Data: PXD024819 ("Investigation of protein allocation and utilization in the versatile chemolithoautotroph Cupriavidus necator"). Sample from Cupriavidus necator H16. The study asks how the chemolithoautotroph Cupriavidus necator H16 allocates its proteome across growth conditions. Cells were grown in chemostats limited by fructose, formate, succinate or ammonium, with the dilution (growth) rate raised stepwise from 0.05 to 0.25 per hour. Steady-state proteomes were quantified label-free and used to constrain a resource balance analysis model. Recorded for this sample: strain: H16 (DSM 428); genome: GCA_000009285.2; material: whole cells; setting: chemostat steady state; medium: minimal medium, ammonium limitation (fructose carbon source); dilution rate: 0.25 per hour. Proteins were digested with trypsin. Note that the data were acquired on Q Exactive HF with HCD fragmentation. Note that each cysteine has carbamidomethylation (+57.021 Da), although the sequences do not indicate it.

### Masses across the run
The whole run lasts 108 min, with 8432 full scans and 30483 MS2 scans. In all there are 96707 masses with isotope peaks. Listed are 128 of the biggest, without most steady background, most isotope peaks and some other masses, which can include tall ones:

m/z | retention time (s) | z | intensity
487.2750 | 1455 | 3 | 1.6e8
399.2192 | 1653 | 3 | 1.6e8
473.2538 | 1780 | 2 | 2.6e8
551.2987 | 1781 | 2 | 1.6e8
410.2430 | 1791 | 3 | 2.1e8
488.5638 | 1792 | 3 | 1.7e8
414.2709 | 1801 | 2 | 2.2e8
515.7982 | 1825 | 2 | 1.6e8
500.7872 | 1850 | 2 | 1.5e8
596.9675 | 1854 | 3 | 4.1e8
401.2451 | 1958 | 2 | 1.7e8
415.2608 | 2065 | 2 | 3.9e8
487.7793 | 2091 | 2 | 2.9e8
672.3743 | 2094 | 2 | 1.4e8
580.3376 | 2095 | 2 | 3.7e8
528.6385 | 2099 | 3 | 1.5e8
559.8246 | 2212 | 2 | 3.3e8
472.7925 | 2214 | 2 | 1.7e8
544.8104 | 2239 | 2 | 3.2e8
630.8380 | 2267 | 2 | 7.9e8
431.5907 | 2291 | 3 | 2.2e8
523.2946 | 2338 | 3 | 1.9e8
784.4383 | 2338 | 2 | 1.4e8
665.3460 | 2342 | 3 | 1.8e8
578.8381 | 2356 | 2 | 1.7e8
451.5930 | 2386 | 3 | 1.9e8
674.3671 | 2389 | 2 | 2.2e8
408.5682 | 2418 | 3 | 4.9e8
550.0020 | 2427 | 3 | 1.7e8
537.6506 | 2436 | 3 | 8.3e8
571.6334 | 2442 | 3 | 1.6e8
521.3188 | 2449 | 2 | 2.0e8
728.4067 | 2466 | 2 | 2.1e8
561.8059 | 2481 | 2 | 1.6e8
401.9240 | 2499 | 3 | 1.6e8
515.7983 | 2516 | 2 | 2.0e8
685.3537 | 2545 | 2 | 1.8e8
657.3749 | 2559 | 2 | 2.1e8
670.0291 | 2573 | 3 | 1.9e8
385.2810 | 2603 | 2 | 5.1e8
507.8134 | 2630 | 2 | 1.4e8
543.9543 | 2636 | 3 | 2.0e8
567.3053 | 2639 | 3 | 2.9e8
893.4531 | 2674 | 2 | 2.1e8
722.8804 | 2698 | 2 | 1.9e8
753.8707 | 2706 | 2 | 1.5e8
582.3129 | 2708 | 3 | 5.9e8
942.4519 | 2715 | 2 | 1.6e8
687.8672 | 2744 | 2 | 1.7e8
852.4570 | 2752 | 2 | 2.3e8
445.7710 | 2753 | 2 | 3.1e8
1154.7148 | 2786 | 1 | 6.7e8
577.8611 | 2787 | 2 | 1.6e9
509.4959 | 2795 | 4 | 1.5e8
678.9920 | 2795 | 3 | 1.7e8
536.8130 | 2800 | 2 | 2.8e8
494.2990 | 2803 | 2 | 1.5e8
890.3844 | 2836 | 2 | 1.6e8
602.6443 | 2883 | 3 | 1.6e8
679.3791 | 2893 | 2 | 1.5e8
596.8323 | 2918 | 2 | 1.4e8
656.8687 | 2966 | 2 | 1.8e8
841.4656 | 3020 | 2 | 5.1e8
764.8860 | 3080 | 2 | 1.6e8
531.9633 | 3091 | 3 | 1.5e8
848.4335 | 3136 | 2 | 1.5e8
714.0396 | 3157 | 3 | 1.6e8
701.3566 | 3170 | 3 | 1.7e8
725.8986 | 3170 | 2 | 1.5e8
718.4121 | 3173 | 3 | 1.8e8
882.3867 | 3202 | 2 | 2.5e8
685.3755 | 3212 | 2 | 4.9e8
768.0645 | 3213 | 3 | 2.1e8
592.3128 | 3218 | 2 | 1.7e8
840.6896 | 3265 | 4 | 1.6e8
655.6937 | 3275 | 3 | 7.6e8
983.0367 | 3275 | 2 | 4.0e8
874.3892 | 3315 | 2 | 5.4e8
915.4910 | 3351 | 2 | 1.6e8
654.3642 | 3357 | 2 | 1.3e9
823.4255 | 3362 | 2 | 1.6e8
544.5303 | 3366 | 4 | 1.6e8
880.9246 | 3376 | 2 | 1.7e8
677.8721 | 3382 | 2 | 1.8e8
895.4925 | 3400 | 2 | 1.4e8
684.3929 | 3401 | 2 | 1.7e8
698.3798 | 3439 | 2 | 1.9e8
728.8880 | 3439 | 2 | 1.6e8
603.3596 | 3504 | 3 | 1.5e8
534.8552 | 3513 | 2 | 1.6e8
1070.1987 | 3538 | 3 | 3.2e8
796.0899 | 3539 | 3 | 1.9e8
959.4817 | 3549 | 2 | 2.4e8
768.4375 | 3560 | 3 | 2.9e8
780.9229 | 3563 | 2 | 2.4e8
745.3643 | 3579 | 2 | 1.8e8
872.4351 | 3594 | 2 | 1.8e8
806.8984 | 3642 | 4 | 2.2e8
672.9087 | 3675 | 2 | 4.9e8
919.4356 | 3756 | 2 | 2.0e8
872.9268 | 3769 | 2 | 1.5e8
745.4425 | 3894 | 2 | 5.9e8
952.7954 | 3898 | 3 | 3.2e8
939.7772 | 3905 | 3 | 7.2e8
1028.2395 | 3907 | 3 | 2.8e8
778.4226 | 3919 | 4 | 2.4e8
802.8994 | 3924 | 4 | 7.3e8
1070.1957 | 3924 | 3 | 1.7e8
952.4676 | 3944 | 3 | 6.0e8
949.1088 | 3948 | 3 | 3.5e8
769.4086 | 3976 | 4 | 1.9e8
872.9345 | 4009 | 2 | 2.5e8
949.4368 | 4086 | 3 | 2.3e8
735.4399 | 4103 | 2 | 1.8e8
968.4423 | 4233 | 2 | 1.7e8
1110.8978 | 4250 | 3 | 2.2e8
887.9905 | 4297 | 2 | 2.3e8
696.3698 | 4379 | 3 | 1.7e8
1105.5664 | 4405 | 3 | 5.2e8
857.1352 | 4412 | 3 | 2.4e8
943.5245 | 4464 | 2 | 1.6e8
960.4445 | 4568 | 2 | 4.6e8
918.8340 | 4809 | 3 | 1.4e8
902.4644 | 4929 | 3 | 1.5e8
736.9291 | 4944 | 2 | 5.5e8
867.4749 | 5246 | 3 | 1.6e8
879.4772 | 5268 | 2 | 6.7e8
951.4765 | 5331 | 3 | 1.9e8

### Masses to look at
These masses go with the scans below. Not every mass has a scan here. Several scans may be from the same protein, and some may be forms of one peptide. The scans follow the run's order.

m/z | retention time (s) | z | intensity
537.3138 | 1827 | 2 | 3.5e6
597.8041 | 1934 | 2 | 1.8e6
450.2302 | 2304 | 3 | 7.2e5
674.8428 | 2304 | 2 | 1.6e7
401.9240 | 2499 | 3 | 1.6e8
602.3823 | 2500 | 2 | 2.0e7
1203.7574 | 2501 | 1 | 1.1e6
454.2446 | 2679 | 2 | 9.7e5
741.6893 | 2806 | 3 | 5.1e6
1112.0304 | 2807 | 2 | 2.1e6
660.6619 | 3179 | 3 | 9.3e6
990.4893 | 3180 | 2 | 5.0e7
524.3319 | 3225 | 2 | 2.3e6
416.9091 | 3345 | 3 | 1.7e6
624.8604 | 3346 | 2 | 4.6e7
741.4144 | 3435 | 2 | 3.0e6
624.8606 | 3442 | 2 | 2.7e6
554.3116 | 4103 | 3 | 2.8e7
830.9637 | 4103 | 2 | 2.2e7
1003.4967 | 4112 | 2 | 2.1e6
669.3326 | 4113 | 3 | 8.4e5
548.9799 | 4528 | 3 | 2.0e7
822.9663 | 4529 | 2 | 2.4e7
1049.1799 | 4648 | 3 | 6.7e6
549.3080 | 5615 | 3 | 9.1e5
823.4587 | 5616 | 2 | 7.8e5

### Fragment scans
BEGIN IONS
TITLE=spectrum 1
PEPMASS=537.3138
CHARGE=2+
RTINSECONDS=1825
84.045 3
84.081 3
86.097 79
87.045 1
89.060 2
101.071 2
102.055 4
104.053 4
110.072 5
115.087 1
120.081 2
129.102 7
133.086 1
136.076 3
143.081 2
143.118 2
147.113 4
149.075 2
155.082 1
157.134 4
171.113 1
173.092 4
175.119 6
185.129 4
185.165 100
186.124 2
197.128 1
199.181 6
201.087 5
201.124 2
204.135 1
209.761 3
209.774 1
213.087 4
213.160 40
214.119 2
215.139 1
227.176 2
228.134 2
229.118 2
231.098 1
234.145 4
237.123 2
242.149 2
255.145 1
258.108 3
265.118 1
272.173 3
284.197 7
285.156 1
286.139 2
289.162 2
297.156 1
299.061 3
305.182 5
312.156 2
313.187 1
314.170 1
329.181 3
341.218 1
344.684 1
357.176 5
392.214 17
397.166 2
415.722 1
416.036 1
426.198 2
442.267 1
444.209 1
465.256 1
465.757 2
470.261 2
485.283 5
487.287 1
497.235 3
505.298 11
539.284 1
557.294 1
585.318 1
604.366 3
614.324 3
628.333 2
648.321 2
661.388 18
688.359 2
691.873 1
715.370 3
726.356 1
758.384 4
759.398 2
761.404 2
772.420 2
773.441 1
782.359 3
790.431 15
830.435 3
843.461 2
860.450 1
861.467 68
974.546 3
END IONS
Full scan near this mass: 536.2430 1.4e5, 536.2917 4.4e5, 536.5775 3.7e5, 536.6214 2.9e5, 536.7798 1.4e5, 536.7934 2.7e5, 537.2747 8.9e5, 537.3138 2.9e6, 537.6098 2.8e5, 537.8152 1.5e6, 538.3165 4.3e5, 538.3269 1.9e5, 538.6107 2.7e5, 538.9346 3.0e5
Labelled peaks:
- immonium E-H2O, 84.045
- immonium K-NH3, 84.081
- immonium L/I, 86.097
- immonium E, 102.055
- y1-H2O, 129.102
- y1, 147.113
- IA-CO internal, 157.134
- AE-CO internal, 173.092
- IA internal, 185.129
- a2, 185.165
- AE internal, 201.087
- IS internal, 201.124
- b2, 213.160
- y2, 234.145
- AEG internal, 258.108
- b3, 284.197
- EGV internal, 286.139
- y3, 305.182
- IAE internal, 314.170
- AEGV internal, 357.176
- y4, 392.214
- a5, 442.267
- b5, 470.261
- y5-H2O, 487.287
- y5, 505.298
- y6, 604.366
- y7, 661.388
- y8-H2O, 772.420
- y8, 790.431
- y9-H2O, 843.461
- y9, 861.467
- y10, 974.546
Rank 1: VIAEGVISASK
Certainty: 99%
From: Succinate--CoA ligase [ADP-forming] subunit beta (sucC, Q0KE75)

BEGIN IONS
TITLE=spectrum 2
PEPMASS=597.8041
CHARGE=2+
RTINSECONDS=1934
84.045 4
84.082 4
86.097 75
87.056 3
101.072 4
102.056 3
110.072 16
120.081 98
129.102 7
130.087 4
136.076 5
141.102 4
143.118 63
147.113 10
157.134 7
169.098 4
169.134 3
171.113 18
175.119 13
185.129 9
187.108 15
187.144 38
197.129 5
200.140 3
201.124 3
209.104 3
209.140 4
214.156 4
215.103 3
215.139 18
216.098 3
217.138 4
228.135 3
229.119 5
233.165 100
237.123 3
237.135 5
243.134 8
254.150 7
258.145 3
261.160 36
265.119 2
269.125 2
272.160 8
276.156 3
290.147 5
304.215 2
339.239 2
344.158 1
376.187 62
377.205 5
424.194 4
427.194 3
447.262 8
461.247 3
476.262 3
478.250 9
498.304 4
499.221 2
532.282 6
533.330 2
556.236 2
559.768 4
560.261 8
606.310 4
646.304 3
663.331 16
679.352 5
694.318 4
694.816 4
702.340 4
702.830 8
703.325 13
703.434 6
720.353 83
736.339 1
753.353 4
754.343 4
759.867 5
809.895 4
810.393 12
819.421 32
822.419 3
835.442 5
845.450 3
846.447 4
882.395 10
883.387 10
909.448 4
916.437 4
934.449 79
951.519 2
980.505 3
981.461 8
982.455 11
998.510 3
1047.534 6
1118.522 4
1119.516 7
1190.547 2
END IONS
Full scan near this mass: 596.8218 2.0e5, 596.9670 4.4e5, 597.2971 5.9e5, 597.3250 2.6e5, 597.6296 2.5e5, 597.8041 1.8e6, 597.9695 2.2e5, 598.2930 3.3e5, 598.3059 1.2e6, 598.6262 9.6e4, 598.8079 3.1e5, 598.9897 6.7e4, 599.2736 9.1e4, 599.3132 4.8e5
Labelled peaks:
- immonium E-H2O, 84.045
- immonium K-NH3, 84.082
- immonium L/I, 86.097
- immonium E, 102.056
- immonium F, 120.081
- y1-H2O, 129.102
- y1-NH3, 130.087
- y1, 147.113
- DV-CO internal, 187.108
- LD-CO internal, 201.124
- DV internal, 215.103
- LD internal, 229.119
- a2, 233.165
- y2-H2O, 258.145
- b2, 261.160
- y2, 276.156
- b3, 376.187
- y3, 377.205
- y4, 478.250
- b5, 532.282
- y6, 606.310
- y7-NH3, 646.304
- y7, 663.331
- y8-H2O, 702.340
- y8-NH3, 703.325
- y8, 720.353
- y9, 819.421
- y10-H2O, 916.437
- y10, 934.449
- y11, 1047.534
Rank 1: FLDVGGGATTEK
Certainty: 99%
From: Succinate--CoA ligase [ADP-forming] subunit beta (sucC, Q0KE75)

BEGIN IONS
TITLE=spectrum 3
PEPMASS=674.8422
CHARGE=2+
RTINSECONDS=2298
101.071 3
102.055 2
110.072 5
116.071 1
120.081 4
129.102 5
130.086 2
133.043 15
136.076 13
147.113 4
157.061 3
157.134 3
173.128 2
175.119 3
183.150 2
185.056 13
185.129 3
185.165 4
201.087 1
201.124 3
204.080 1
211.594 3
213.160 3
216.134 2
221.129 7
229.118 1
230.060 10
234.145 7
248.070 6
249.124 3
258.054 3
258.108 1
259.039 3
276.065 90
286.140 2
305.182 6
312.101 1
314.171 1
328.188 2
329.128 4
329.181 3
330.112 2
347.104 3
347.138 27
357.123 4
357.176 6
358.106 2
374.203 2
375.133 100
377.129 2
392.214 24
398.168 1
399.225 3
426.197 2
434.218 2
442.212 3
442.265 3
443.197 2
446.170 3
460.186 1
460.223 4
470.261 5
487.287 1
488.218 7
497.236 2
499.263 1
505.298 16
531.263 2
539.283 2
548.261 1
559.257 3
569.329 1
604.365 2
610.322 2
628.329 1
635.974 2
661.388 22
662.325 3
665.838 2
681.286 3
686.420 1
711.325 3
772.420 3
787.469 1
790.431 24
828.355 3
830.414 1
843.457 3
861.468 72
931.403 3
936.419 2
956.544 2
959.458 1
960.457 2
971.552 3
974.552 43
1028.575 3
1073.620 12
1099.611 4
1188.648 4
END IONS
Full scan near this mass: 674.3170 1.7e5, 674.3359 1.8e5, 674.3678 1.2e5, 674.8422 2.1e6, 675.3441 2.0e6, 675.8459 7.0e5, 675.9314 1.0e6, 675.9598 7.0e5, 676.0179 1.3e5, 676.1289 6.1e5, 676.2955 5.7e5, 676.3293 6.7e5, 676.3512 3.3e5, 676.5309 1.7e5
Against scan 1, the neutral mass is about 275.06 Da heavier. The peaks in common include scan 1's y3, y4, y5, y6, y7, y8, y9 and y10. Moved by the same mass: that scan's b2 to 488.218 (b4 here), b3 to 559.257 (b5 here).
Labelled peaks:
- immonium E, 102.055
- y1-H2O, 129.102
- y1-NH3, 130.086
- a1, 133.043
- y1, 147.113
- IS-CO internal, 173.128
- VI-CO internal, 185.165
- AE internal, 201.087
- IS internal, 201.124
- VI internal, 213.160
- y2-H2O, 216.134
- y2, 234.145
- a2, 248.070
- b2-H2O, 258.054
- AEG internal, 258.108
- b2, 276.065
- EGV internal, 286.140
- y3, 305.182
- IAE internal, 314.171
- DVI internal, 328.188
- a3, 347.138
- b3-H2O, 357.123
- AEGV internal, 357.176
- y4-H2O, 374.203
- b3, 375.133
- y4, 392.214
- DVIA internal, 399.225
- a4, 460.223
- y5-H2O, 487.287
- b4, 488.218
- y5, 505.298
- a5, 531.263
- b5, 559.257
- y6, 604.365
- y7, 661.388
- precursor-H2O++, 665.838
- y8-H2O, 772.420
- y8, 790.431
- y9-H2O, 843.457
- y9, 861.468
- y10-H2O, 956.544
- y10, 974.552
- y11, 1073.620
- y12, 1188.648
Rank 1: CDVIAEGVISASK
Certainty: 99%
From: Succinate--CoA ligase [ADP-forming] subunit beta (sucC, Q0KE75)
Probably mixed in: LAGVDHM[Oxidation]HTGTAVGKLEGDPLTVQGYYNVCR/5 at m/z 675.73, with y1 175.119, b2 185.129, y3 434.218, y4 548.261, y5 711.325, y7 931.403

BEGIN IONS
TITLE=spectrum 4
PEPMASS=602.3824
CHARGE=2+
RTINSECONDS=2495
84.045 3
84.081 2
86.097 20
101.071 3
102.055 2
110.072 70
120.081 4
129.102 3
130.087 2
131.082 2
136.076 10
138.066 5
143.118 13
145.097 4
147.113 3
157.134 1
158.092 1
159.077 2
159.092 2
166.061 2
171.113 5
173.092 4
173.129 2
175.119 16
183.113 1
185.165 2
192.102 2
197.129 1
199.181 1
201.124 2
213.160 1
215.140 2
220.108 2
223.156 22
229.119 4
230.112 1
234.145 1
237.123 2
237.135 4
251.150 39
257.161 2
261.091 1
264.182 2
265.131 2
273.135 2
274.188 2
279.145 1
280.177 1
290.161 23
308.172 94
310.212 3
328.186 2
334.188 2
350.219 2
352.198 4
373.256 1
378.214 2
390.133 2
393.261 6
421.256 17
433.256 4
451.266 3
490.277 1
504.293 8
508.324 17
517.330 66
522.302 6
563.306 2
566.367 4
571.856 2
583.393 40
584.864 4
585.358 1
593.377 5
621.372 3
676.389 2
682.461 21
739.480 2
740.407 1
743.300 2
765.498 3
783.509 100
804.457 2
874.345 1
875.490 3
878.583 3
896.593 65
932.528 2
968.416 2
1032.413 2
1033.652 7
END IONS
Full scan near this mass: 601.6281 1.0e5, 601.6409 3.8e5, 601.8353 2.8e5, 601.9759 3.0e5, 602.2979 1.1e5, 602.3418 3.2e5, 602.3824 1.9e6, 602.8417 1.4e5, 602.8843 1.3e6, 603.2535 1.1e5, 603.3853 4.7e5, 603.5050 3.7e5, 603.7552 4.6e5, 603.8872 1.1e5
Labelled peaks:
- immonium L/I, 86.097
- immonium H, 110.072
- a2, 143.118
- y1-NH3, 158.092
- b2, 171.113
- TV-CO internal, 173.129
- y1, 175.119
- TV-H2O internal, 183.113
- LV-CO internal, 185.165
- VP internal, 197.129
- TV internal, 201.124
- LV internal, 213.160
- LT internal, 215.140
- HL-CO internal, 223.156
- VH internal, 237.135
- HL internal, 251.150
- y2-NH3, 257.161
- y2, 274.188
- a3, 280.177
- b3-H2O, 290.161
- b3, 308.172
- VPL internal, 310.212
- HLT-H2O internal, 334.188
- VHL internal, 350.219
- HLT internal, 352.198
- y3, 373.256
- a4, 393.261
- b4, 421.256
- VHLT internal, 451.266
- b5-H2O, 504.293
- y9-H2O++, 508.324
- y9++, 517.330
- b5, 522.302
- y5-NH3, 566.367
- y5, 583.393
- precursor-H2O++, 593.377
- b6, 621.372
- y6, 682.461
- y7-H2O, 765.498
- y7, 783.509
- y8-H2O, 878.583
- y8, 896.593
- y9, 1033.652
Rank 1: AVHLTVPLVVR
Certainty: 99%
From: Succinate--CoA ligase [ADP-forming] subunit beta (sucC, Q0KE75)

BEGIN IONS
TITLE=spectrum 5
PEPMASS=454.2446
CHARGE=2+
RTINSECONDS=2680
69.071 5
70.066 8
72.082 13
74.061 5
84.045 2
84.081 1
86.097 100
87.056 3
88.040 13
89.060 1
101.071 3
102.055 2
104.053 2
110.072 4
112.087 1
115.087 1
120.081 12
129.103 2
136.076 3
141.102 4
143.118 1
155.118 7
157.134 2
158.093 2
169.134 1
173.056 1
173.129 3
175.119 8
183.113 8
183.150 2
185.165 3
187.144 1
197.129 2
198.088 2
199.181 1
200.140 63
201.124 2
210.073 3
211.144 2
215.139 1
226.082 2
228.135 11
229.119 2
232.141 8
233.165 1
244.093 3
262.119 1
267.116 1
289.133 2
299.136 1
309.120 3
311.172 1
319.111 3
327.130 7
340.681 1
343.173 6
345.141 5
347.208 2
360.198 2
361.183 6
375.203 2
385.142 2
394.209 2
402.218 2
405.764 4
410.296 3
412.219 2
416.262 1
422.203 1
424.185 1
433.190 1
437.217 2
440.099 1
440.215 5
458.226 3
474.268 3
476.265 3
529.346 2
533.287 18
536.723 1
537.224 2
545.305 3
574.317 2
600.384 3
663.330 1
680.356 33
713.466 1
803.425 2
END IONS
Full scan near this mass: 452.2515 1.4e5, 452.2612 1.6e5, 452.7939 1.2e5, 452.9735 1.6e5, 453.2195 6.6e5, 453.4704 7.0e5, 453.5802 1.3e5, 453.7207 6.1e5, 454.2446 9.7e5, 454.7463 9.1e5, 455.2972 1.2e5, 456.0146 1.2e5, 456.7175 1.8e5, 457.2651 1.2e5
Labelled peaks:
- immonium L/I, 86.097
- a1, 87.056
- immonium M, 104.053
- immonium R-NH3, 112.087
- immonium F, 120.081
- y1-NH3, 158.093
- y1, 175.119
- a2, 200.140
- b2, 228.135
- FGG internal, 262.119
- y2-NH3, 289.133
- y6++, 340.681
- a3, 347.208
- b3, 375.203
- y3-NH3, 402.218
- y4, 476.265
- y5, 533.287
- y6-NH3, 663.330
- y6, 680.356
Rank 1: NIFGGIMR
Certainty: 85%
From: Succinate--CoA ligase [ADP-forming] subunit beta (sucC, Q0KE75)

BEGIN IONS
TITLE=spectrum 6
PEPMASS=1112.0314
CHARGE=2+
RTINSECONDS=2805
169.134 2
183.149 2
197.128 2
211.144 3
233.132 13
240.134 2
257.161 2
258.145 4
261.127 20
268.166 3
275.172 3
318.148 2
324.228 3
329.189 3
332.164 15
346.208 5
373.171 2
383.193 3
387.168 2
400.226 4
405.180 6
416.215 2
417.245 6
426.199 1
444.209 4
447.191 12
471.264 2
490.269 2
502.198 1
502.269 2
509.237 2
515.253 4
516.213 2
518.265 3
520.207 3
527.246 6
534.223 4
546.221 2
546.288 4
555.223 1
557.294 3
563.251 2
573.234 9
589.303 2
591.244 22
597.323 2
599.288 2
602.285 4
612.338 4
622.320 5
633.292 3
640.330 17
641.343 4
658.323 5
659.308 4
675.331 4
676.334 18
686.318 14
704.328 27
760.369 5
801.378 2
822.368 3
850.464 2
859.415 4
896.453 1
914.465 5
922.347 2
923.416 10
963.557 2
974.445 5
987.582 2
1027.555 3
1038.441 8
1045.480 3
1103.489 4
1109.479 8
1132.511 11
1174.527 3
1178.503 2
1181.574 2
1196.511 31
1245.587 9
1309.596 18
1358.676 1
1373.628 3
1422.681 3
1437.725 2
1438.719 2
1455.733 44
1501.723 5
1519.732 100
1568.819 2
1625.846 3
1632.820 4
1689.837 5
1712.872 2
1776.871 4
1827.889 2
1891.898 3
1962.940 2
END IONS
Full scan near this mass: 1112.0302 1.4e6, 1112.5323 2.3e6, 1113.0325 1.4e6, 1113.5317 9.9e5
Labelled peaks:
- LP-CO internal, 183.149
- b2-CH4SO, 197.128
- LP internal, 211.144
- a2, 233.132
- y2-H2O, 257.161
- y2-NH3, 258.145
- b2, 261.127
- b3-CH4SO, 268.166
- y2, 275.172
- LPI internal, 324.228
- b3, 332.164
- y3, 346.208
- DSGL internal, 373.171
- b4-CH4SO, 383.193
- y4, 417.245
- b4, 447.191
- b5-H2O, 516.213
- b6-CH4SO, 527.246
- b5, 534.223
- y5, 546.288
- a6, 563.251
- b6-H2O, 573.234
- b6, 591.244
- PIISAD internal, 597.323
- b7-CH4SO, 640.330
- y6, 675.331
- a7, 676.334
- b7-H2O, 686.318
- b7, 704.328
- y14++, 760.369
- b8, 801.378
- y7, 822.368
- b9-CH4SO, 850.464
- y8-CH4SO, 859.415
- b9-H2O, 896.453
- b9, 914.465
- y8, 923.416
- b10-CH4SO, 963.557
- y9-CH4SO, 974.445
- b10, 1027.555
- y9, 1038.441
- y10-CH4SO, 1045.480
- y10, 1109.479
- y11-CH4SO, 1132.511
- y11-H2O, 1178.503
- y11, 1196.511
- y12, 1309.596
- y13-CH4SO, 1358.676
- y13, 1422.681
- y14-CH4SO, 1455.733
- y14-H2O, 1501.723
- y14, 1519.732
- y15-CH4SO, 1568.819
- y16-CH4SO, 1625.846
- y15, 1632.820
- y16, 1689.837
- y17-CH4SO, 1712.872
- y17, 1776.871
- y18-CH4SO, 1827.889
- y18, 1891.898
- y19, 1962.940
Rank 1: M[Oxidation]LADSGLPIISADTM[Oxidation]EEAAQK
Certainty: 99%
From: Succinate--CoA ligase [ADP-forming] subunit beta (sucC, Q0KE75)

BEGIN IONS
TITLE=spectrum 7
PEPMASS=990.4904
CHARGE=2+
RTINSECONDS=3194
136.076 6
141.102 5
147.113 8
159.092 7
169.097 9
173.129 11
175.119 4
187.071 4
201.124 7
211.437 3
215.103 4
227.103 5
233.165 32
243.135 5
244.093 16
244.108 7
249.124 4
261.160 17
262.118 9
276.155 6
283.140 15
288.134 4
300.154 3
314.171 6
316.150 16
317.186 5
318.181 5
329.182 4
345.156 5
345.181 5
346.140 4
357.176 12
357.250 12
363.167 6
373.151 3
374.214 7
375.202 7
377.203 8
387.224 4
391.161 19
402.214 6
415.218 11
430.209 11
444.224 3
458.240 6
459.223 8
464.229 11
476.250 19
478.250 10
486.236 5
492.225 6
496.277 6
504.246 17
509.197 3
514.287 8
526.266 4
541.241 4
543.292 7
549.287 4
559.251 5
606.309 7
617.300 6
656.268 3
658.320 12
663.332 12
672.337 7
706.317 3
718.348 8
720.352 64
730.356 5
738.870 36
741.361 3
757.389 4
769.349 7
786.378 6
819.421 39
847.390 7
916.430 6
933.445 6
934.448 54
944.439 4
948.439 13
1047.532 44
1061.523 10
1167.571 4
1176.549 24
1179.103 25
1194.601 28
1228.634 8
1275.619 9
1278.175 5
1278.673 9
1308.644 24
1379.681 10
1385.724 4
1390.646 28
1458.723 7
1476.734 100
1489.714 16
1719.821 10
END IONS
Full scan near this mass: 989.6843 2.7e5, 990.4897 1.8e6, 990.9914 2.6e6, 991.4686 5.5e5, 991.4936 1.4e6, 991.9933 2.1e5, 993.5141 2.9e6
Compared with scan 2, this peptide measures about 785.37 Da heavier. The peaks in common include that scan's y3, y4, y6, y7, y8, y9, y10 and y11.
Labelled peaks:
- PA-CO internal, 141.102
- y1, 147.113
- PA internal, 169.097
- GE internal, 187.071
- DV internal, 215.103
- EP internal, 227.103
- a2, 233.165
- GGE internal, 244.093
- b2, 261.160
- NF internal, 262.118
- y2, 276.155
- PAN internal, 283.140
- b3, 318.181
- b4, 375.202
- y3, 377.203
- FGGE internal, 391.161
- PANF internal, 430.209
- a5, 476.250
- y4, 478.250
- b5-H2O, 486.236
- b5, 504.246
- PANFL internal, 543.292
- y5, 549.287
- y6, 606.309
- PANFLD internal, 658.320
- y7, 663.332
- b7, 672.337
- y8, 720.352
- y15-NH3++, 730.356
- y15++, 738.870
- b8-NH3, 769.349
- b8, 786.378
- y9, 819.421
- b9, 933.445
- y10, 934.448
- y11, 1047.532
- y12, 1194.601
- y13, 1308.644
- y14, 1379.681
- y15-H2O, 1458.723
- y15, 1476.734
- y18, 1719.821
Rank 1: LFGGEPANFLDVGGGATTEK
Certainty: 99%
From: Succinate--CoA ligase [ADP-forming] subunit beta (sucC, Q0KE75)
Probably mixed in: FTGWVDVDLTETGADQAR/2 at m/z 990.97, with y1 175.119, b2 249.124, y3 374.214, b4 492.225, y6 617.300, b6 706.317, y7 718.348, y8 847.390, y9 948.439, y10 1061.523, y11 1176.549, y12 1275.619, y13 1390.646, y14 1489.714

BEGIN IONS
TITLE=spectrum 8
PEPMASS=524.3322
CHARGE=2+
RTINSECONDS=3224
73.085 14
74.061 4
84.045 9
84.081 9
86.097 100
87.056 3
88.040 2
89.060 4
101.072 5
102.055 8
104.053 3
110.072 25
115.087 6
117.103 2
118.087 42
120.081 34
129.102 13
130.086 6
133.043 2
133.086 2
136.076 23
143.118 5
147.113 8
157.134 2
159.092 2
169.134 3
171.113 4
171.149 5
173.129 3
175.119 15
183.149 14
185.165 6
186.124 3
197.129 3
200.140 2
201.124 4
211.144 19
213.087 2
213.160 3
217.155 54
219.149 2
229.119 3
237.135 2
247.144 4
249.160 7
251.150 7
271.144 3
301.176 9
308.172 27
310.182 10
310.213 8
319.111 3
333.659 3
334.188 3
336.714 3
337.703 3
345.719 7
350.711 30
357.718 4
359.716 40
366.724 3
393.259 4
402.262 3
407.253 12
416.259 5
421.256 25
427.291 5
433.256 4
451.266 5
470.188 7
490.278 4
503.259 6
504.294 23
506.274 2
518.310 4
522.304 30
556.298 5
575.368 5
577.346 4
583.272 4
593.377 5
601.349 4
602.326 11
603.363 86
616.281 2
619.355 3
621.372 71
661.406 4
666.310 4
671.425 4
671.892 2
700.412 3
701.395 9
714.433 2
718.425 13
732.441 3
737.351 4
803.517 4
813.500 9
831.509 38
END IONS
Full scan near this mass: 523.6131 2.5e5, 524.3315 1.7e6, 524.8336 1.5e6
Against scan 4, this peptide measures about 156.10 Da lighter. Shared peaks include scan 4's b2, b3, b4, b5 and b6. Shifted by that mass: that scan's y2 to 118.087 (y1 here), y3 to 217.155 (y2 here), y5 to 427.291 (y4 here).
Labelled peaks:
- immonium T, 74.061
- immonium L/I, 86.097
- immonium H, 110.072
- y1, 118.087
- a2, 143.118
- VP-CO internal, 169.134
- b2, 171.113
- TV-CO internal, 173.129
- PL-CO internal, 183.149
- LV-CO internal, 185.165
- VP internal, 197.129
- TV internal, 201.124
- PL internal, 211.144
- LV internal, 213.160
- y2, 217.155
- VH internal, 237.135
- HL internal, 251.150
- b3, 308.172
- VPL internal, 310.213
- b7-H2O++, 350.711
- b7++, 359.716
- a4, 393.259
- b8-H2O++, 407.253
- b8++, 416.259
- b4, 421.256
- y4, 427.291
- VHLT internal, 451.266
- b5-H2O, 504.294
- b5, 522.304
- a6, 593.377
- b6-H2O, 603.363
- b6, 621.372
- b7-H2O, 700.412
- b7, 718.425
- a8, 803.517
- b8-H2O, 813.500
- b8, 831.509
Rank 1: AVHLTVPLVV
Certainty: 99%
From: Succinate--CoA ligase [ADP-forming] subunit beta (sucC, Q0KE75)

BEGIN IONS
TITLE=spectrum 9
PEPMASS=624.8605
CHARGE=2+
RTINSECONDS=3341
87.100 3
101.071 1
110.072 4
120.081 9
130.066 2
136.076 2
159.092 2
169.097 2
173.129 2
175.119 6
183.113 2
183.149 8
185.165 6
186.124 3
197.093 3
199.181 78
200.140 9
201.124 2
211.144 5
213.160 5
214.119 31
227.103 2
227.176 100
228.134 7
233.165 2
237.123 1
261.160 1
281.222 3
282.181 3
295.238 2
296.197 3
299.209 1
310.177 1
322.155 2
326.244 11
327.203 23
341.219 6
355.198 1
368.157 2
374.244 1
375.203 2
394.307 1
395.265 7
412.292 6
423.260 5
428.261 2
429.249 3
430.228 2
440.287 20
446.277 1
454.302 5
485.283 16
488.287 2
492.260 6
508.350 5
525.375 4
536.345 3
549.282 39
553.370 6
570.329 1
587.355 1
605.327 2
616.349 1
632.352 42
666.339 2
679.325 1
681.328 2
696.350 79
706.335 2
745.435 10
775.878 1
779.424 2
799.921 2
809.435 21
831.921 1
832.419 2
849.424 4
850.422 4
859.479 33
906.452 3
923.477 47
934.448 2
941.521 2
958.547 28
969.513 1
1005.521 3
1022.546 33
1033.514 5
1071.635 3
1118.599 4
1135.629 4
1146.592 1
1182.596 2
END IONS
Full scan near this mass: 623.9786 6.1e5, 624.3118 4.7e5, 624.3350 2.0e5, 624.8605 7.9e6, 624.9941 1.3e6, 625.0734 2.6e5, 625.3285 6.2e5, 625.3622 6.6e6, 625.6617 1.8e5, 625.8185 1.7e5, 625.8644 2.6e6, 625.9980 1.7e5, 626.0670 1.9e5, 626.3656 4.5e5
Labelled peaks:
- immonium F, 120.081
- y1, 175.119
- LV-CO internal, 185.165
- VN-CO internal, 186.124
- a2, 199.181
- NI-CO internal, 200.140
- LV internal, 213.160
- VN internal, 214.119
- b2, 227.176
- NI internal, 228.134
- IF-CO internal, 233.165
- IF internal, 261.160
- y2, 322.155
- b3, 326.244
- LVN internal, 327.203
- NIF internal, 375.203
- a4, 412.292
- b4-NH3, 423.260
- y4-CH4SO, 428.261
- b4, 440.287
- y5-CH4SO, 485.283
- y4, 492.260
- a5, 525.375
- b5-NH3, 536.345
- y5, 549.282
- b5, 553.370
- precursor-NH3++, 616.349
- y6-CH4SO, 632.352
- y6-NH3, 679.325
- y6, 696.350
- y7-CH4SO, 745.435
- y7, 809.435
- y8-CH4SO, 859.479
- y8-NH3, 906.452
- y8, 923.477
- y9-CH4SO, 958.547
- y9-NH3, 1005.521
- y9, 1022.546
- y10-CH4SO, 1071.635
- y10-NH3, 1118.599
- y10, 1135.629
Rank 1: ILVNIFGGIM[Oxidation]R
Certainty: 99%
From: Succinate--CoA ligase [ADP-forming] subunit beta (sucC, Q0KE75)

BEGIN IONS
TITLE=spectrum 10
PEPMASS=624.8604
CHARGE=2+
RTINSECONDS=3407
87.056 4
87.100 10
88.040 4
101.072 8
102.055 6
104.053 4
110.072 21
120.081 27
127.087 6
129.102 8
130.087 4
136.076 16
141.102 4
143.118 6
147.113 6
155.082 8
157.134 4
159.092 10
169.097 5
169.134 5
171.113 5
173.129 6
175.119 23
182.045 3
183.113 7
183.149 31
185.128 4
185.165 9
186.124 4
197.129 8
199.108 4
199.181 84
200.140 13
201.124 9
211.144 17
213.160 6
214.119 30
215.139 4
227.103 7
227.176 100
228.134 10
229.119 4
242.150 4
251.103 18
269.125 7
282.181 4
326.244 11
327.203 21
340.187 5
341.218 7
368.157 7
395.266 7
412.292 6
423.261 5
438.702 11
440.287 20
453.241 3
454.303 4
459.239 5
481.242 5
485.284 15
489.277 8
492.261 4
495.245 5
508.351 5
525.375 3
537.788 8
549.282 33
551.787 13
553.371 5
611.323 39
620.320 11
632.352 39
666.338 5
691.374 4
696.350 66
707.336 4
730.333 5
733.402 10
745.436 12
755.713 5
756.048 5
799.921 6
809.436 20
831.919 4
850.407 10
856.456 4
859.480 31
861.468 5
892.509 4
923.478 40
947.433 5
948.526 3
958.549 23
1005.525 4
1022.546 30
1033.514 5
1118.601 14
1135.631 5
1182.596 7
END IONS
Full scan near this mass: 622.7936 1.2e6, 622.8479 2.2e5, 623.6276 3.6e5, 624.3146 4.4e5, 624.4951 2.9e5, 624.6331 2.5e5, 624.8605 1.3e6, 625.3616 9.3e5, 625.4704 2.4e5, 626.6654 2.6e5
The same precursor as scan 9. Shared peaks include that scan's y1, y4, y5, y6, y7, y8, y9 and y10.
Labelled peaks:
- immonium N, 87.056
- immonium M, 104.053
- immonium F, 120.081
- GI-CO internal, 143.118
- GI internal, 171.113
- y1, 175.119
- LV-CO internal, 185.165
- VN-CO internal, 186.124
- a2, 199.181
- NI-CO internal, 200.140
- LV internal, 213.160
- VN internal, 214.119
- b2, 227.176
- NI internal, 228.134
- b3, 326.244
- LVN internal, 327.203
- a4, 412.292
- b4-NH3, 423.261
- b4, 440.287
- y5-CH4SO, 485.284
- y4, 492.261
- a5, 525.375
- y5, 549.282
- b5, 553.371
- y6-CH4SO, 632.352
- y6, 696.350
- y7-CH4SO, 745.436
- y7, 809.436
- y8-CH4SO, 859.480
- y8, 923.478
- y9-CH4SO, 958.549
- y9-NH3, 1005.525
- y9, 1022.546
- y10-NH3, 1118.601
- y10, 1135.631
Rank 1: ILVNIFGGIM[Oxidation]R
Certainty: 99%
From: Succinate--CoA ligase [ADP-forming] subunit beta (sucC, Q0KE75)

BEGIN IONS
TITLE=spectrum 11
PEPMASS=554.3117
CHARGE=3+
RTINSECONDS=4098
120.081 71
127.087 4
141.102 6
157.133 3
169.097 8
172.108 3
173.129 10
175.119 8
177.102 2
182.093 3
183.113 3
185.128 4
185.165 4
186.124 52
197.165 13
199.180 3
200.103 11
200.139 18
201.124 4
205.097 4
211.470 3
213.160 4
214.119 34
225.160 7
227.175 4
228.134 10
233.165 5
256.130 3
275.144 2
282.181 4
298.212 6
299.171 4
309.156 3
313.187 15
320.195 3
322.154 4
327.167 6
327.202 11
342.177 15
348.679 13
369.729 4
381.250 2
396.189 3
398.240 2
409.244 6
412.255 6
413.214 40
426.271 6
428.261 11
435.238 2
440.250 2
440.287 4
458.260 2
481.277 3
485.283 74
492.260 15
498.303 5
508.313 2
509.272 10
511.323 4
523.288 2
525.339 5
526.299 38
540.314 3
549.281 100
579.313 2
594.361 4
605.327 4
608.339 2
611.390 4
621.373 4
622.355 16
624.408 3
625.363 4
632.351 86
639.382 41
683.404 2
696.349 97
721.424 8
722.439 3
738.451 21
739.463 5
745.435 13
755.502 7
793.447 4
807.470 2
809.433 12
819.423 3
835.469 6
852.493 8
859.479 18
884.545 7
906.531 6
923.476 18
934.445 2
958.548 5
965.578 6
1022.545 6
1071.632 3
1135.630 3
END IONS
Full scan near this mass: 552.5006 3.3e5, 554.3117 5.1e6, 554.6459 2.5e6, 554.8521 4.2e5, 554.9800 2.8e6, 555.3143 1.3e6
Against scan 9, this peptide measures about 412.21 Da heavier. Recurring here: that scan's y2, y4, y5, y6, y7, y8, y9 and y10. Moved by the same mass: scan 9's b2 to 639.382 (b6 here), b3 to 738.451 (b7 here), b4 to 852.493 (b8 here), b5 to 965.578 (b9 here).
Labelled peaks:
- immonium F, 120.081
- AI-CO internal, 157.133
- QA-CO internal, 172.108
- y1, 175.119
- FG-CO internal, 177.102
- AI internal, 185.128
- LV-CO internal, 185.165
- a2, 186.124
- IL-CO internal, 199.180
- QA internal, 200.103
- VQ-CO internal, 200.139
- FG internal, 205.097
- LV internal, 213.160
- b2, 214.119
- IL internal, 227.175
- VQ internal, 228.134
- y5++, 275.144
- AIL internal, 298.212
- VQA internal, 299.171
- QAI internal, 313.187
- y2, 322.154
- LVN internal, 327.202
- b3, 342.177
- y6++, 348.679
- b4-NH3, 396.189
- VQAI internal, 412.255
- b4, 413.214
- QAIL internal, 426.271
- y4-CH4SO, 428.261
- y3, 435.238
- ILVN internal, 440.287
- y5-CH4SO, 485.283
- y4, 492.260
- a5, 498.303
- b5-NH3, 509.272
- b5, 526.299
- y5, 549.281
- a6, 611.390
- b6-H2O, 621.373
- b6-NH3, 622.355
- y6-CH4SO, 632.351
- b6, 639.382
- y6, 696.349
- b7-NH3, 721.424
- b7, 738.451
- y7-CH4SO, 745.435
- y7, 809.433
- b8-NH3, 835.469
- b8, 852.493
- y8-CH4SO, 859.479
- y8, 923.476
- y9-CH4SO, 958.548
- b9, 965.578
- y9, 1022.545
- y10-CH4SO, 1071.632
- y10, 1135.630
Rank 1: NVQAILVNIFGGIM[Oxidation]R
Certainty: 99%
From: Succinate--CoA ligase [ADP-forming] subunit beta (sucC, Q0KE75)

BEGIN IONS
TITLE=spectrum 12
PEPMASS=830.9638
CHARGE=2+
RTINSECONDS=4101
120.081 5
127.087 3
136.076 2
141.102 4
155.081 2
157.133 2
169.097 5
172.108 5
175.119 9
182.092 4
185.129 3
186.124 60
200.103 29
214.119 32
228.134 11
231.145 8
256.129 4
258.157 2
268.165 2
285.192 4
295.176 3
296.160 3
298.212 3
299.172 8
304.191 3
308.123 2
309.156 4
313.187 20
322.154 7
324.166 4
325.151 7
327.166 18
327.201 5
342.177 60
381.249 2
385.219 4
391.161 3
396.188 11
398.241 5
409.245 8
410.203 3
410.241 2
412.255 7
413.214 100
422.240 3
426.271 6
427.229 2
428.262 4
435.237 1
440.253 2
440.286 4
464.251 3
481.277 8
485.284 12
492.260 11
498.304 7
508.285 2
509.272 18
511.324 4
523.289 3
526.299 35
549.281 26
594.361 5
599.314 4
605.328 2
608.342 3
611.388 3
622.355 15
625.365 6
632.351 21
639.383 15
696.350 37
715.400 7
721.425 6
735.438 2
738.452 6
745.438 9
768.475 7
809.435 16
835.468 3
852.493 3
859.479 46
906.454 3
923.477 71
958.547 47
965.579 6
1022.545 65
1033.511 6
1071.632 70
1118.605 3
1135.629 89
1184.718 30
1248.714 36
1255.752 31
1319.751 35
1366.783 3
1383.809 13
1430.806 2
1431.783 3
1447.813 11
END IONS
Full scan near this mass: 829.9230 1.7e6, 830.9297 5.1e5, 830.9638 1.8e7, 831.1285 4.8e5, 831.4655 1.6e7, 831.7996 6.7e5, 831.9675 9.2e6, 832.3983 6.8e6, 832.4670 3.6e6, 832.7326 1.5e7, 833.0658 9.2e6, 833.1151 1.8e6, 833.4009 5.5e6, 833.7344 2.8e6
Same neutral mass as scan 11, in a different charge state and at about the same time. Shared peaks include that scan's y3, y4, y5, y6, y7, y8, y9 and y10.
Labelled peaks:
- immonium F, 120.081
- AI-CO internal, 157.133
- QA-CO internal, 172.108
- y1, 175.119
- AI internal, 185.129
- a2, 186.124
- QA internal, 200.103
- b2, 214.119
- VQ internal, 228.134
- y2-CH4SO, 258.157
- AIL internal, 298.212
- VQA internal, 299.172
- QAI internal, 313.187
- y2, 322.154
- b3-H2O, 324.166
- b3-NH3, 325.151
- LVN internal, 327.201
- b3, 342.177
- a4, 385.219
- b4-NH3, 396.188
- VQAI internal, 412.255
- b4, 413.214
- QAIL internal, 426.271
- y4-CH4SO, 428.262
- y3, 435.237
- ILVN internal, 440.286
- y5-CH4SO, 485.284
- y4, 492.260
- a5, 498.304
- b5-H2O, 508.285
- b5-NH3, 509.272
- b5, 526.299
- y5, 549.281
- a6, 611.388
- b6-NH3, 622.355
- y6-CH4SO, 632.351
- b6, 639.383
- y6, 696.350
- b7-NH3, 721.425
- b7, 738.452
- y7-CH4SO, 745.438
- y7, 809.435
- b8-NH3, 835.468
- b8, 852.493
- y8-CH4SO, 859.479
- y8-NH3, 906.454
- y8, 923.477
- y9-CH4SO, 958.547
- b9, 965.579
- y9, 1022.545
- y10-CH4SO, 1071.632
- y10-NH3, 1118.605
- y10, 1135.629
- y11-CH4SO, 1184.718
- y11, 1248.714
- y12-CH4SO, 1255.752
- y12, 1319.751
- y13-CH4SO, 1383.809
- y13, 1447.813
Rank 1: NVQAILVNIFGGIM[Oxidation]R
Certainty: 99%
From: Succinate--CoA ligase [ADP-forming] subunit beta (sucC, Q0KE75)

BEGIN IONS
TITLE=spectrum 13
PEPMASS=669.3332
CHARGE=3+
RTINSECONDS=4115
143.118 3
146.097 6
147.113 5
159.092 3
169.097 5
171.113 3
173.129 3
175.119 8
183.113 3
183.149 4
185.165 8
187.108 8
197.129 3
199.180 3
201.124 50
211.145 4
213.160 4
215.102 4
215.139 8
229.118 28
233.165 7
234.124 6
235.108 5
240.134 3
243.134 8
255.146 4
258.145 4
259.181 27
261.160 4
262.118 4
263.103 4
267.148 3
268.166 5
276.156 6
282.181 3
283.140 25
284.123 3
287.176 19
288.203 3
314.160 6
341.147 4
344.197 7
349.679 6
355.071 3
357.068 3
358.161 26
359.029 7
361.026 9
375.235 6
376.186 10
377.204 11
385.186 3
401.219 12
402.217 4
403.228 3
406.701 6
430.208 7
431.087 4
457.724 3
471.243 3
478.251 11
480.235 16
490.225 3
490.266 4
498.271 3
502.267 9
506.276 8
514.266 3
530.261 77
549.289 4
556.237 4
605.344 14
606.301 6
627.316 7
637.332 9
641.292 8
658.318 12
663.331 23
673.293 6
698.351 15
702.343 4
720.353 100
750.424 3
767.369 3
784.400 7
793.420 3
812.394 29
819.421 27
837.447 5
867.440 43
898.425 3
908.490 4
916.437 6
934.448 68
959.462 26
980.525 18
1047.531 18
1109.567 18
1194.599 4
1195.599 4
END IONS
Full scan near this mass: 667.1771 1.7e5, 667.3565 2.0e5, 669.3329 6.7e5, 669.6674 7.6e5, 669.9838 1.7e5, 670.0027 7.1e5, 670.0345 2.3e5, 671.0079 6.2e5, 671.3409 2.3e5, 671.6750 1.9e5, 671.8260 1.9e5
Relative to scan 7, the neutral mass is about 26.01 Da heavier. The peaks in common include scan 7's y4, y5, y7, y8, y9, y10, y11 and y12. Moved by the same mass: that scan's b2 to 287.176, b3 to 344.197, b4 to 401.219, b5 to 530.261, b7 to 698.351.
Labelled peaks:
- y1, 147.113
- PA internal, 169.097
- DV-CO internal, 187.108
- LD-CO internal, 201.124
- DV internal, 215.102
- LD internal, 229.118
- FL-CO internal, 233.165
- NF-CO internal, 234.124
- y2-H2O, 258.145
- a2, 259.181
- FL internal, 261.160
- NF internal, 262.118
- y2, 276.156
- PAN internal, 283.140
- GEP internal, 284.123
- b2, 287.176
- GGEP internal, 341.147
- b3, 344.197
- FLD internal, 376.186
- y3, 377.204
- b4, 401.219
- PANF internal, 430.208
- y4, 478.251
- a5, 502.267
- b5, 530.261
- y5, 549.289
- b6, 627.316
- PANFLD internal, 658.318
- y7, 663.331
- b7, 698.351
- y8-H2O, 702.343
- y8, 720.353
- a8, 784.400
- b8, 812.394
- y9, 819.421
- y10-H2O, 916.437
- y10, 934.448
- b9, 959.462
- y11, 1047.531
- y12, 1194.599
- y12 M+1, 1195.599
Rank 1: [Delta:H(2)C(2)]-LFGGEPANFLDVGGGATTEK
Certainty: 90%
From: Succinate--CoA ligase [ADP-forming] subunit beta (sucC, Q0KE75)

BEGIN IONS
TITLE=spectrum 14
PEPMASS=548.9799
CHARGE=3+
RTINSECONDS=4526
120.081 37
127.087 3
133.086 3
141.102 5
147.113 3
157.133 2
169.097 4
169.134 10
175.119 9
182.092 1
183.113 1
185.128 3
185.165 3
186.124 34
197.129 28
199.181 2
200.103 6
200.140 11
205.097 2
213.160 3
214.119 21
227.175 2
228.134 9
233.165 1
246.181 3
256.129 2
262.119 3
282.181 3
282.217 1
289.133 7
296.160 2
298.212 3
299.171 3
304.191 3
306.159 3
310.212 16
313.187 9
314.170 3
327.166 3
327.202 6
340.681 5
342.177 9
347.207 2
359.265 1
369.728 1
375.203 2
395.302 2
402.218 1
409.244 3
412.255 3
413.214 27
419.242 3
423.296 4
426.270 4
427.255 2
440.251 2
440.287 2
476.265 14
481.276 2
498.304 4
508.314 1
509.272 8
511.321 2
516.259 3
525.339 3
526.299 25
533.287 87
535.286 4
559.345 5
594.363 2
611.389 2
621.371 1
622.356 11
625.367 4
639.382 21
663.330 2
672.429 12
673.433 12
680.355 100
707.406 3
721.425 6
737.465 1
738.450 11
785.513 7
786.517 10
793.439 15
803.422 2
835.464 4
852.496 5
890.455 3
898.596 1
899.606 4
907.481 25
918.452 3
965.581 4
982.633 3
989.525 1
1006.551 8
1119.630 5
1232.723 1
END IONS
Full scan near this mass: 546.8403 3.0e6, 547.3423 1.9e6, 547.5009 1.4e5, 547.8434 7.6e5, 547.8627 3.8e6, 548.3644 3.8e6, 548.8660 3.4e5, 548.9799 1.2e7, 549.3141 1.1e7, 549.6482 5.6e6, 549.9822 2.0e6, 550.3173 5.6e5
Against scan 12, this peptide measures about 16.00 Da lighter. Recurring here: that scan's b3, b4, b5, b6, b7, b8, b9 and y1. Moved by the same mass: scan 12's y2 to 306.159, y3 to 419.242, y4 to 476.265, y5 to 533.287, y6 to 680.355.
Labelled peaks:
- immonium F, 120.081
- AI-CO internal, 157.133
- y1, 175.119
- AI internal, 185.128
- LV-CO internal, 185.165
- a2, 186.124
- IL-CO internal, 199.181
- QA internal, 200.103
- VQ-CO internal, 200.140
- FG internal, 205.097
- LV internal, 213.160
- b2, 214.119
- IL internal, 227.175
- VQ internal, 228.134
- FGG internal, 262.119
- y2-NH3, 289.133
- AIL internal, 298.212
- VQA internal, 299.171
- y2, 306.159
- QAI internal, 313.187
- LVN internal, 327.202
- y6++, 340.681
- b3, 342.177
- NIF internal, 375.203
- y3-NH3, 402.218
- VQAI internal, 412.255
- b4, 413.214
- y3, 419.242
- QAIL internal, 426.270
- ILVN internal, 440.287
- y4, 476.265
- a5, 498.304
- b5-NH3, 509.272
- y5-NH3, 516.259
- b5, 526.299
- y5, 533.287
- a6, 611.389
- b6-H2O, 621.371
- b6-NH3, 622.356
- b6, 639.382
- y6-NH3, 663.330
- y6, 680.355
- b7-NH3, 721.425
- b7, 738.450
- y7, 793.439
- b8-NH3, 835.464
- b8, 852.496
- y8-NH3, 890.455
- y8, 907.481
- b9, 965.581
- y9-NH3, 989.525
- y9, 1006.551
- y10, 1119.630
- y11, 1232.723
Rank 1: NVQAILVNIFGGIMR
Certainty: 99%
From: Succinate--CoA ligase [ADP-forming] subunit beta (sucC, Q0KE75)

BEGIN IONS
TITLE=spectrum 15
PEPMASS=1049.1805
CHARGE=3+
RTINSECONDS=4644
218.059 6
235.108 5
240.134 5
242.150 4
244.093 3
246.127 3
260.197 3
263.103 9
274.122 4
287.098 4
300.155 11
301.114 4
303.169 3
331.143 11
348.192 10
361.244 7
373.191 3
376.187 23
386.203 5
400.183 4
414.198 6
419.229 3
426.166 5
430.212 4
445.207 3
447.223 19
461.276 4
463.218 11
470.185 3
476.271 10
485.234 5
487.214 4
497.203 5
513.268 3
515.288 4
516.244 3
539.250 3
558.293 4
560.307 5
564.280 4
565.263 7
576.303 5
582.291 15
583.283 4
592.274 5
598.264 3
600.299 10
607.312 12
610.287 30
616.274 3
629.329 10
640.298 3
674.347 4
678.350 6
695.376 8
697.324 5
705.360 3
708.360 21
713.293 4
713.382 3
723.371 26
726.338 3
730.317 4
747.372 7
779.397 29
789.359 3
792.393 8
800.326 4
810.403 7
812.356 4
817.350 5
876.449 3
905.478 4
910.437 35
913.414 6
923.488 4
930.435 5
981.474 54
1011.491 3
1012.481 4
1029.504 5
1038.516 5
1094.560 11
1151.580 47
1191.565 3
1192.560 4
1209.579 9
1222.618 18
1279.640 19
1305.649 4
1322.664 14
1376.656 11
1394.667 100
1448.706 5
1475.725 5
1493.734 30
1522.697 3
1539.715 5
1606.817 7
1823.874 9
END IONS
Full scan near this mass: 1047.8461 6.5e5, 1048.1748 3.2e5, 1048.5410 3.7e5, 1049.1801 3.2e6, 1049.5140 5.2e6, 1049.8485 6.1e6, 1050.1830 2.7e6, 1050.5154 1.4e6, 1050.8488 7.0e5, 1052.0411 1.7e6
Labelled peaks:
- GC internal, 218.059
- a2, 235.108
- AGL internal, 242.150
- N[Deamidated]GA internal, 244.093
- CL-CO internal, 246.127
- y2, 260.197
- b2, 263.103
- CL internal, 274.122
- DGN internal, 287.098
- DLA internal, 300.155
- N[Deamidated]GAG internal, 301.114
- IGC internal, 331.143
- a3, 348.192
- y3, 361.244
- CLV internal, 373.191
- b3, 376.187
- LDGN internal, 400.183
- a4, 419.229
- GCLV internal, 430.212
- b4, 447.223
- LAYI internal, 461.276
- DLAY internal, 463.218
- y4, 476.271
- a5, 582.291
- b5-H2O, 592.274
- y5, 607.312
- b5, 610.287
- a6, 695.376
- b6-H2O, 705.360
- y6, 708.360
- b6, 723.371
- y15++, 747.372
- y7, 779.397
- b7-H2O, 792.393
- b7, 810.403
- b8-H2O, 905.478
- y8, 910.437
- b8, 923.488
- y9, 981.474
- b9, 1038.516
- y10, 1094.560
- y11, 1151.580
- b11-H2O, 1191.565
- b11-NH3, 1192.560
- b11, 1209.579
- y12, 1222.618
- y13, 1279.640
- b12, 1322.664
- y14-H2O, 1376.656
- y14, 1394.667
- y15-H2O, 1475.725
- y15, 1493.734
- b14-NH3, 1522.697
- b14, 1539.715
- y16, 1606.817
- y18, 1823.874
Rank 1: FDLAYISLDGNIGCLVN[Deamidated]GAGLAMATMDTIK
Certainty: 99%
From: Succinate--CoA ligase [ADP-forming] subunit beta (sucC, Q0KE75)

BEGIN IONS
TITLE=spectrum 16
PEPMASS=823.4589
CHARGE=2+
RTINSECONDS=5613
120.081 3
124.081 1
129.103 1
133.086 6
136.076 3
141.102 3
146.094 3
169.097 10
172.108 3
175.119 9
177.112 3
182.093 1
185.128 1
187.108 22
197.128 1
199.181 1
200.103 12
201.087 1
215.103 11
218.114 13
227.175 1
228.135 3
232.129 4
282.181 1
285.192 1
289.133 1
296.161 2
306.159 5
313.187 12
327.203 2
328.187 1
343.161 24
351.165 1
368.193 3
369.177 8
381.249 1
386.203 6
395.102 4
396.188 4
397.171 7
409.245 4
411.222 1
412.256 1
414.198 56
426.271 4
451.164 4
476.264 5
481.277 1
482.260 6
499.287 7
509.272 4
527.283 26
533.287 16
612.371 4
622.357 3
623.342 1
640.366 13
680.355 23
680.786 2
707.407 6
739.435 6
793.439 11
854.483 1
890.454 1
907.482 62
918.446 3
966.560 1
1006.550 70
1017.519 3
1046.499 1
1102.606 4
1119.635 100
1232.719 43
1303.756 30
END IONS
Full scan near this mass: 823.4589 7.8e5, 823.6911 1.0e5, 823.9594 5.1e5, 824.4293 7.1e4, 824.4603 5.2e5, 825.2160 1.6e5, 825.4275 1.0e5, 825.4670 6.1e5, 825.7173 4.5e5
Relative to scan 14, this peptide measures about 0.99 Da heavier. Shared peaks include that scan's y4, y5, y6, y7, y8, y9, y10 and y11. Moved by the same mass: that scan's b2 to 215.103, b3 to 343.161, b4 to 414.198, b5 to 527.283, b6 to 640.366.
Labelled peaks:
- immonium F, 120.081
- QA-CO internal, 172.108
- y1, 175.119
- AI internal, 185.128
- a2, 187.108
- IL-CO internal, 199.181
- QA internal, 200.103
- b2, 215.103
- IL internal, 227.175
- VQ internal, 228.135
- y2-NH3, 289.133
- y2, 306.159
- QAI internal, 313.187
- LVN internal, 327.203
- b3, 343.161
- a4, 386.203
- b4-H2O, 396.188
- b4-NH3, 397.171
- VQAI internal, 412.256
- b4, 414.198
- QAIL internal, 426.271
- y4, 476.264
- a5, 499.287
- b5-H2O, 509.272
- b5, 527.283
- y5, 533.287
- a6, 612.371
- b6-H2O, 622.357
- b6-NH3, 623.342
- b6, 640.366
- y6, 680.355
- b7, 739.435
- y7, 793.439
- y8-NH3, 890.454
- y8, 907.482
- b9, 966.560
- y9, 1006.550
- y10-NH3, 1102.606
- y10, 1119.635
- y11, 1232.719
- y12, 1303.756
Rank 1: N[Deamidated]VQAILVNIFGGIMR
Certainty: 98%
From: Succinate--CoA ligase [ADP-forming] subunit beta (sucC, Q0KE75)

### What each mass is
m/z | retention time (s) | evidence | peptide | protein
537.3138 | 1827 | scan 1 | VIAEGVISASK | sucC
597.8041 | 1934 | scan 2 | FLDVGGGATTEK | sucC
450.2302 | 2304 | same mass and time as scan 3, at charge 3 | CDVIAEGVISASK | sucC
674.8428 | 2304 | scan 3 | CDVIAEGVISASK | sucC
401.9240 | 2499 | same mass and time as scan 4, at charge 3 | AVHLTVPLVVR | sucC
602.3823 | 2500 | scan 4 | AVHLTVPLVVR | sucC
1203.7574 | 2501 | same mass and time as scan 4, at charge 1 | AVHLTVPLVVR | sucC
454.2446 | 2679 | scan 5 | NIFGGIMR | sucC
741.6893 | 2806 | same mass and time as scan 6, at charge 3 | M[Oxidation]LADSGLPIISADTM[Oxidation]EEAAQK | sucC
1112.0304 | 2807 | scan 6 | M[Oxidation]LADSGLPIISADTM[Oxidation]EEAAQK | sucC
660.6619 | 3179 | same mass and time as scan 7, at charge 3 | LFGGEPANFLDVGGGATTEK | sucC
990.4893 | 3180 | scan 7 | LFGGEPANFLDVGGGATTEK | sucC
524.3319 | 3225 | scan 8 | AVHLTVPLVV | sucC
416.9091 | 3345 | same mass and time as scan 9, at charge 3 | ILVNIFGGIM[Oxidation]R | sucC
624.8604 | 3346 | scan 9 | ILVNIFGGIM[Oxidation]R | sucC
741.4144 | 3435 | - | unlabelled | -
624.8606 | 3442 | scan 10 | ILVNIFGGIM[Oxidation]R | sucC
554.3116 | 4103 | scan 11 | NVQAILVNIFGGIM[Oxidation]R | sucC
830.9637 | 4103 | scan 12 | NVQAILVNIFGGIM[Oxidation]R | sucC
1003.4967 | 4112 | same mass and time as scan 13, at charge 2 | [Delta:H(2)C(2)]-LFGGEPANFLDVGGGATTEK | sucC
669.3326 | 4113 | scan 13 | [Delta:H(2)C(2)]-LFGGEPANFLDVGGGATTEK | sucC
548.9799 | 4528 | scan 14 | NVQAILVNIFGGIMR | sucC
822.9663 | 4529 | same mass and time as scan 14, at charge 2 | NVQAILVNIFGGIMR | sucC
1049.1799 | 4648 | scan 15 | FDLAYISLDGNIGCLVN[Deamidated]GAGLAMATMDTIK | sucC
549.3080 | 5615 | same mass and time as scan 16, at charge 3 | N[Deamidated]VQAILVNIFGGIMR | sucC
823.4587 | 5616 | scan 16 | N[Deamidated]VQAILVNIFGGIMR | sucC

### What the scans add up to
- Scans 1, 2, 3, 4, 5, 6, 7, 8, 9, 10, 11, 12, 13, 14, 15 and 16: 11 peptides of Succinate--CoA ligase [ADP-forming] subunit beta (sucC, Q0KE75). These scans cover residues 248-297, 310-348 and 360-380 of its 388 residues.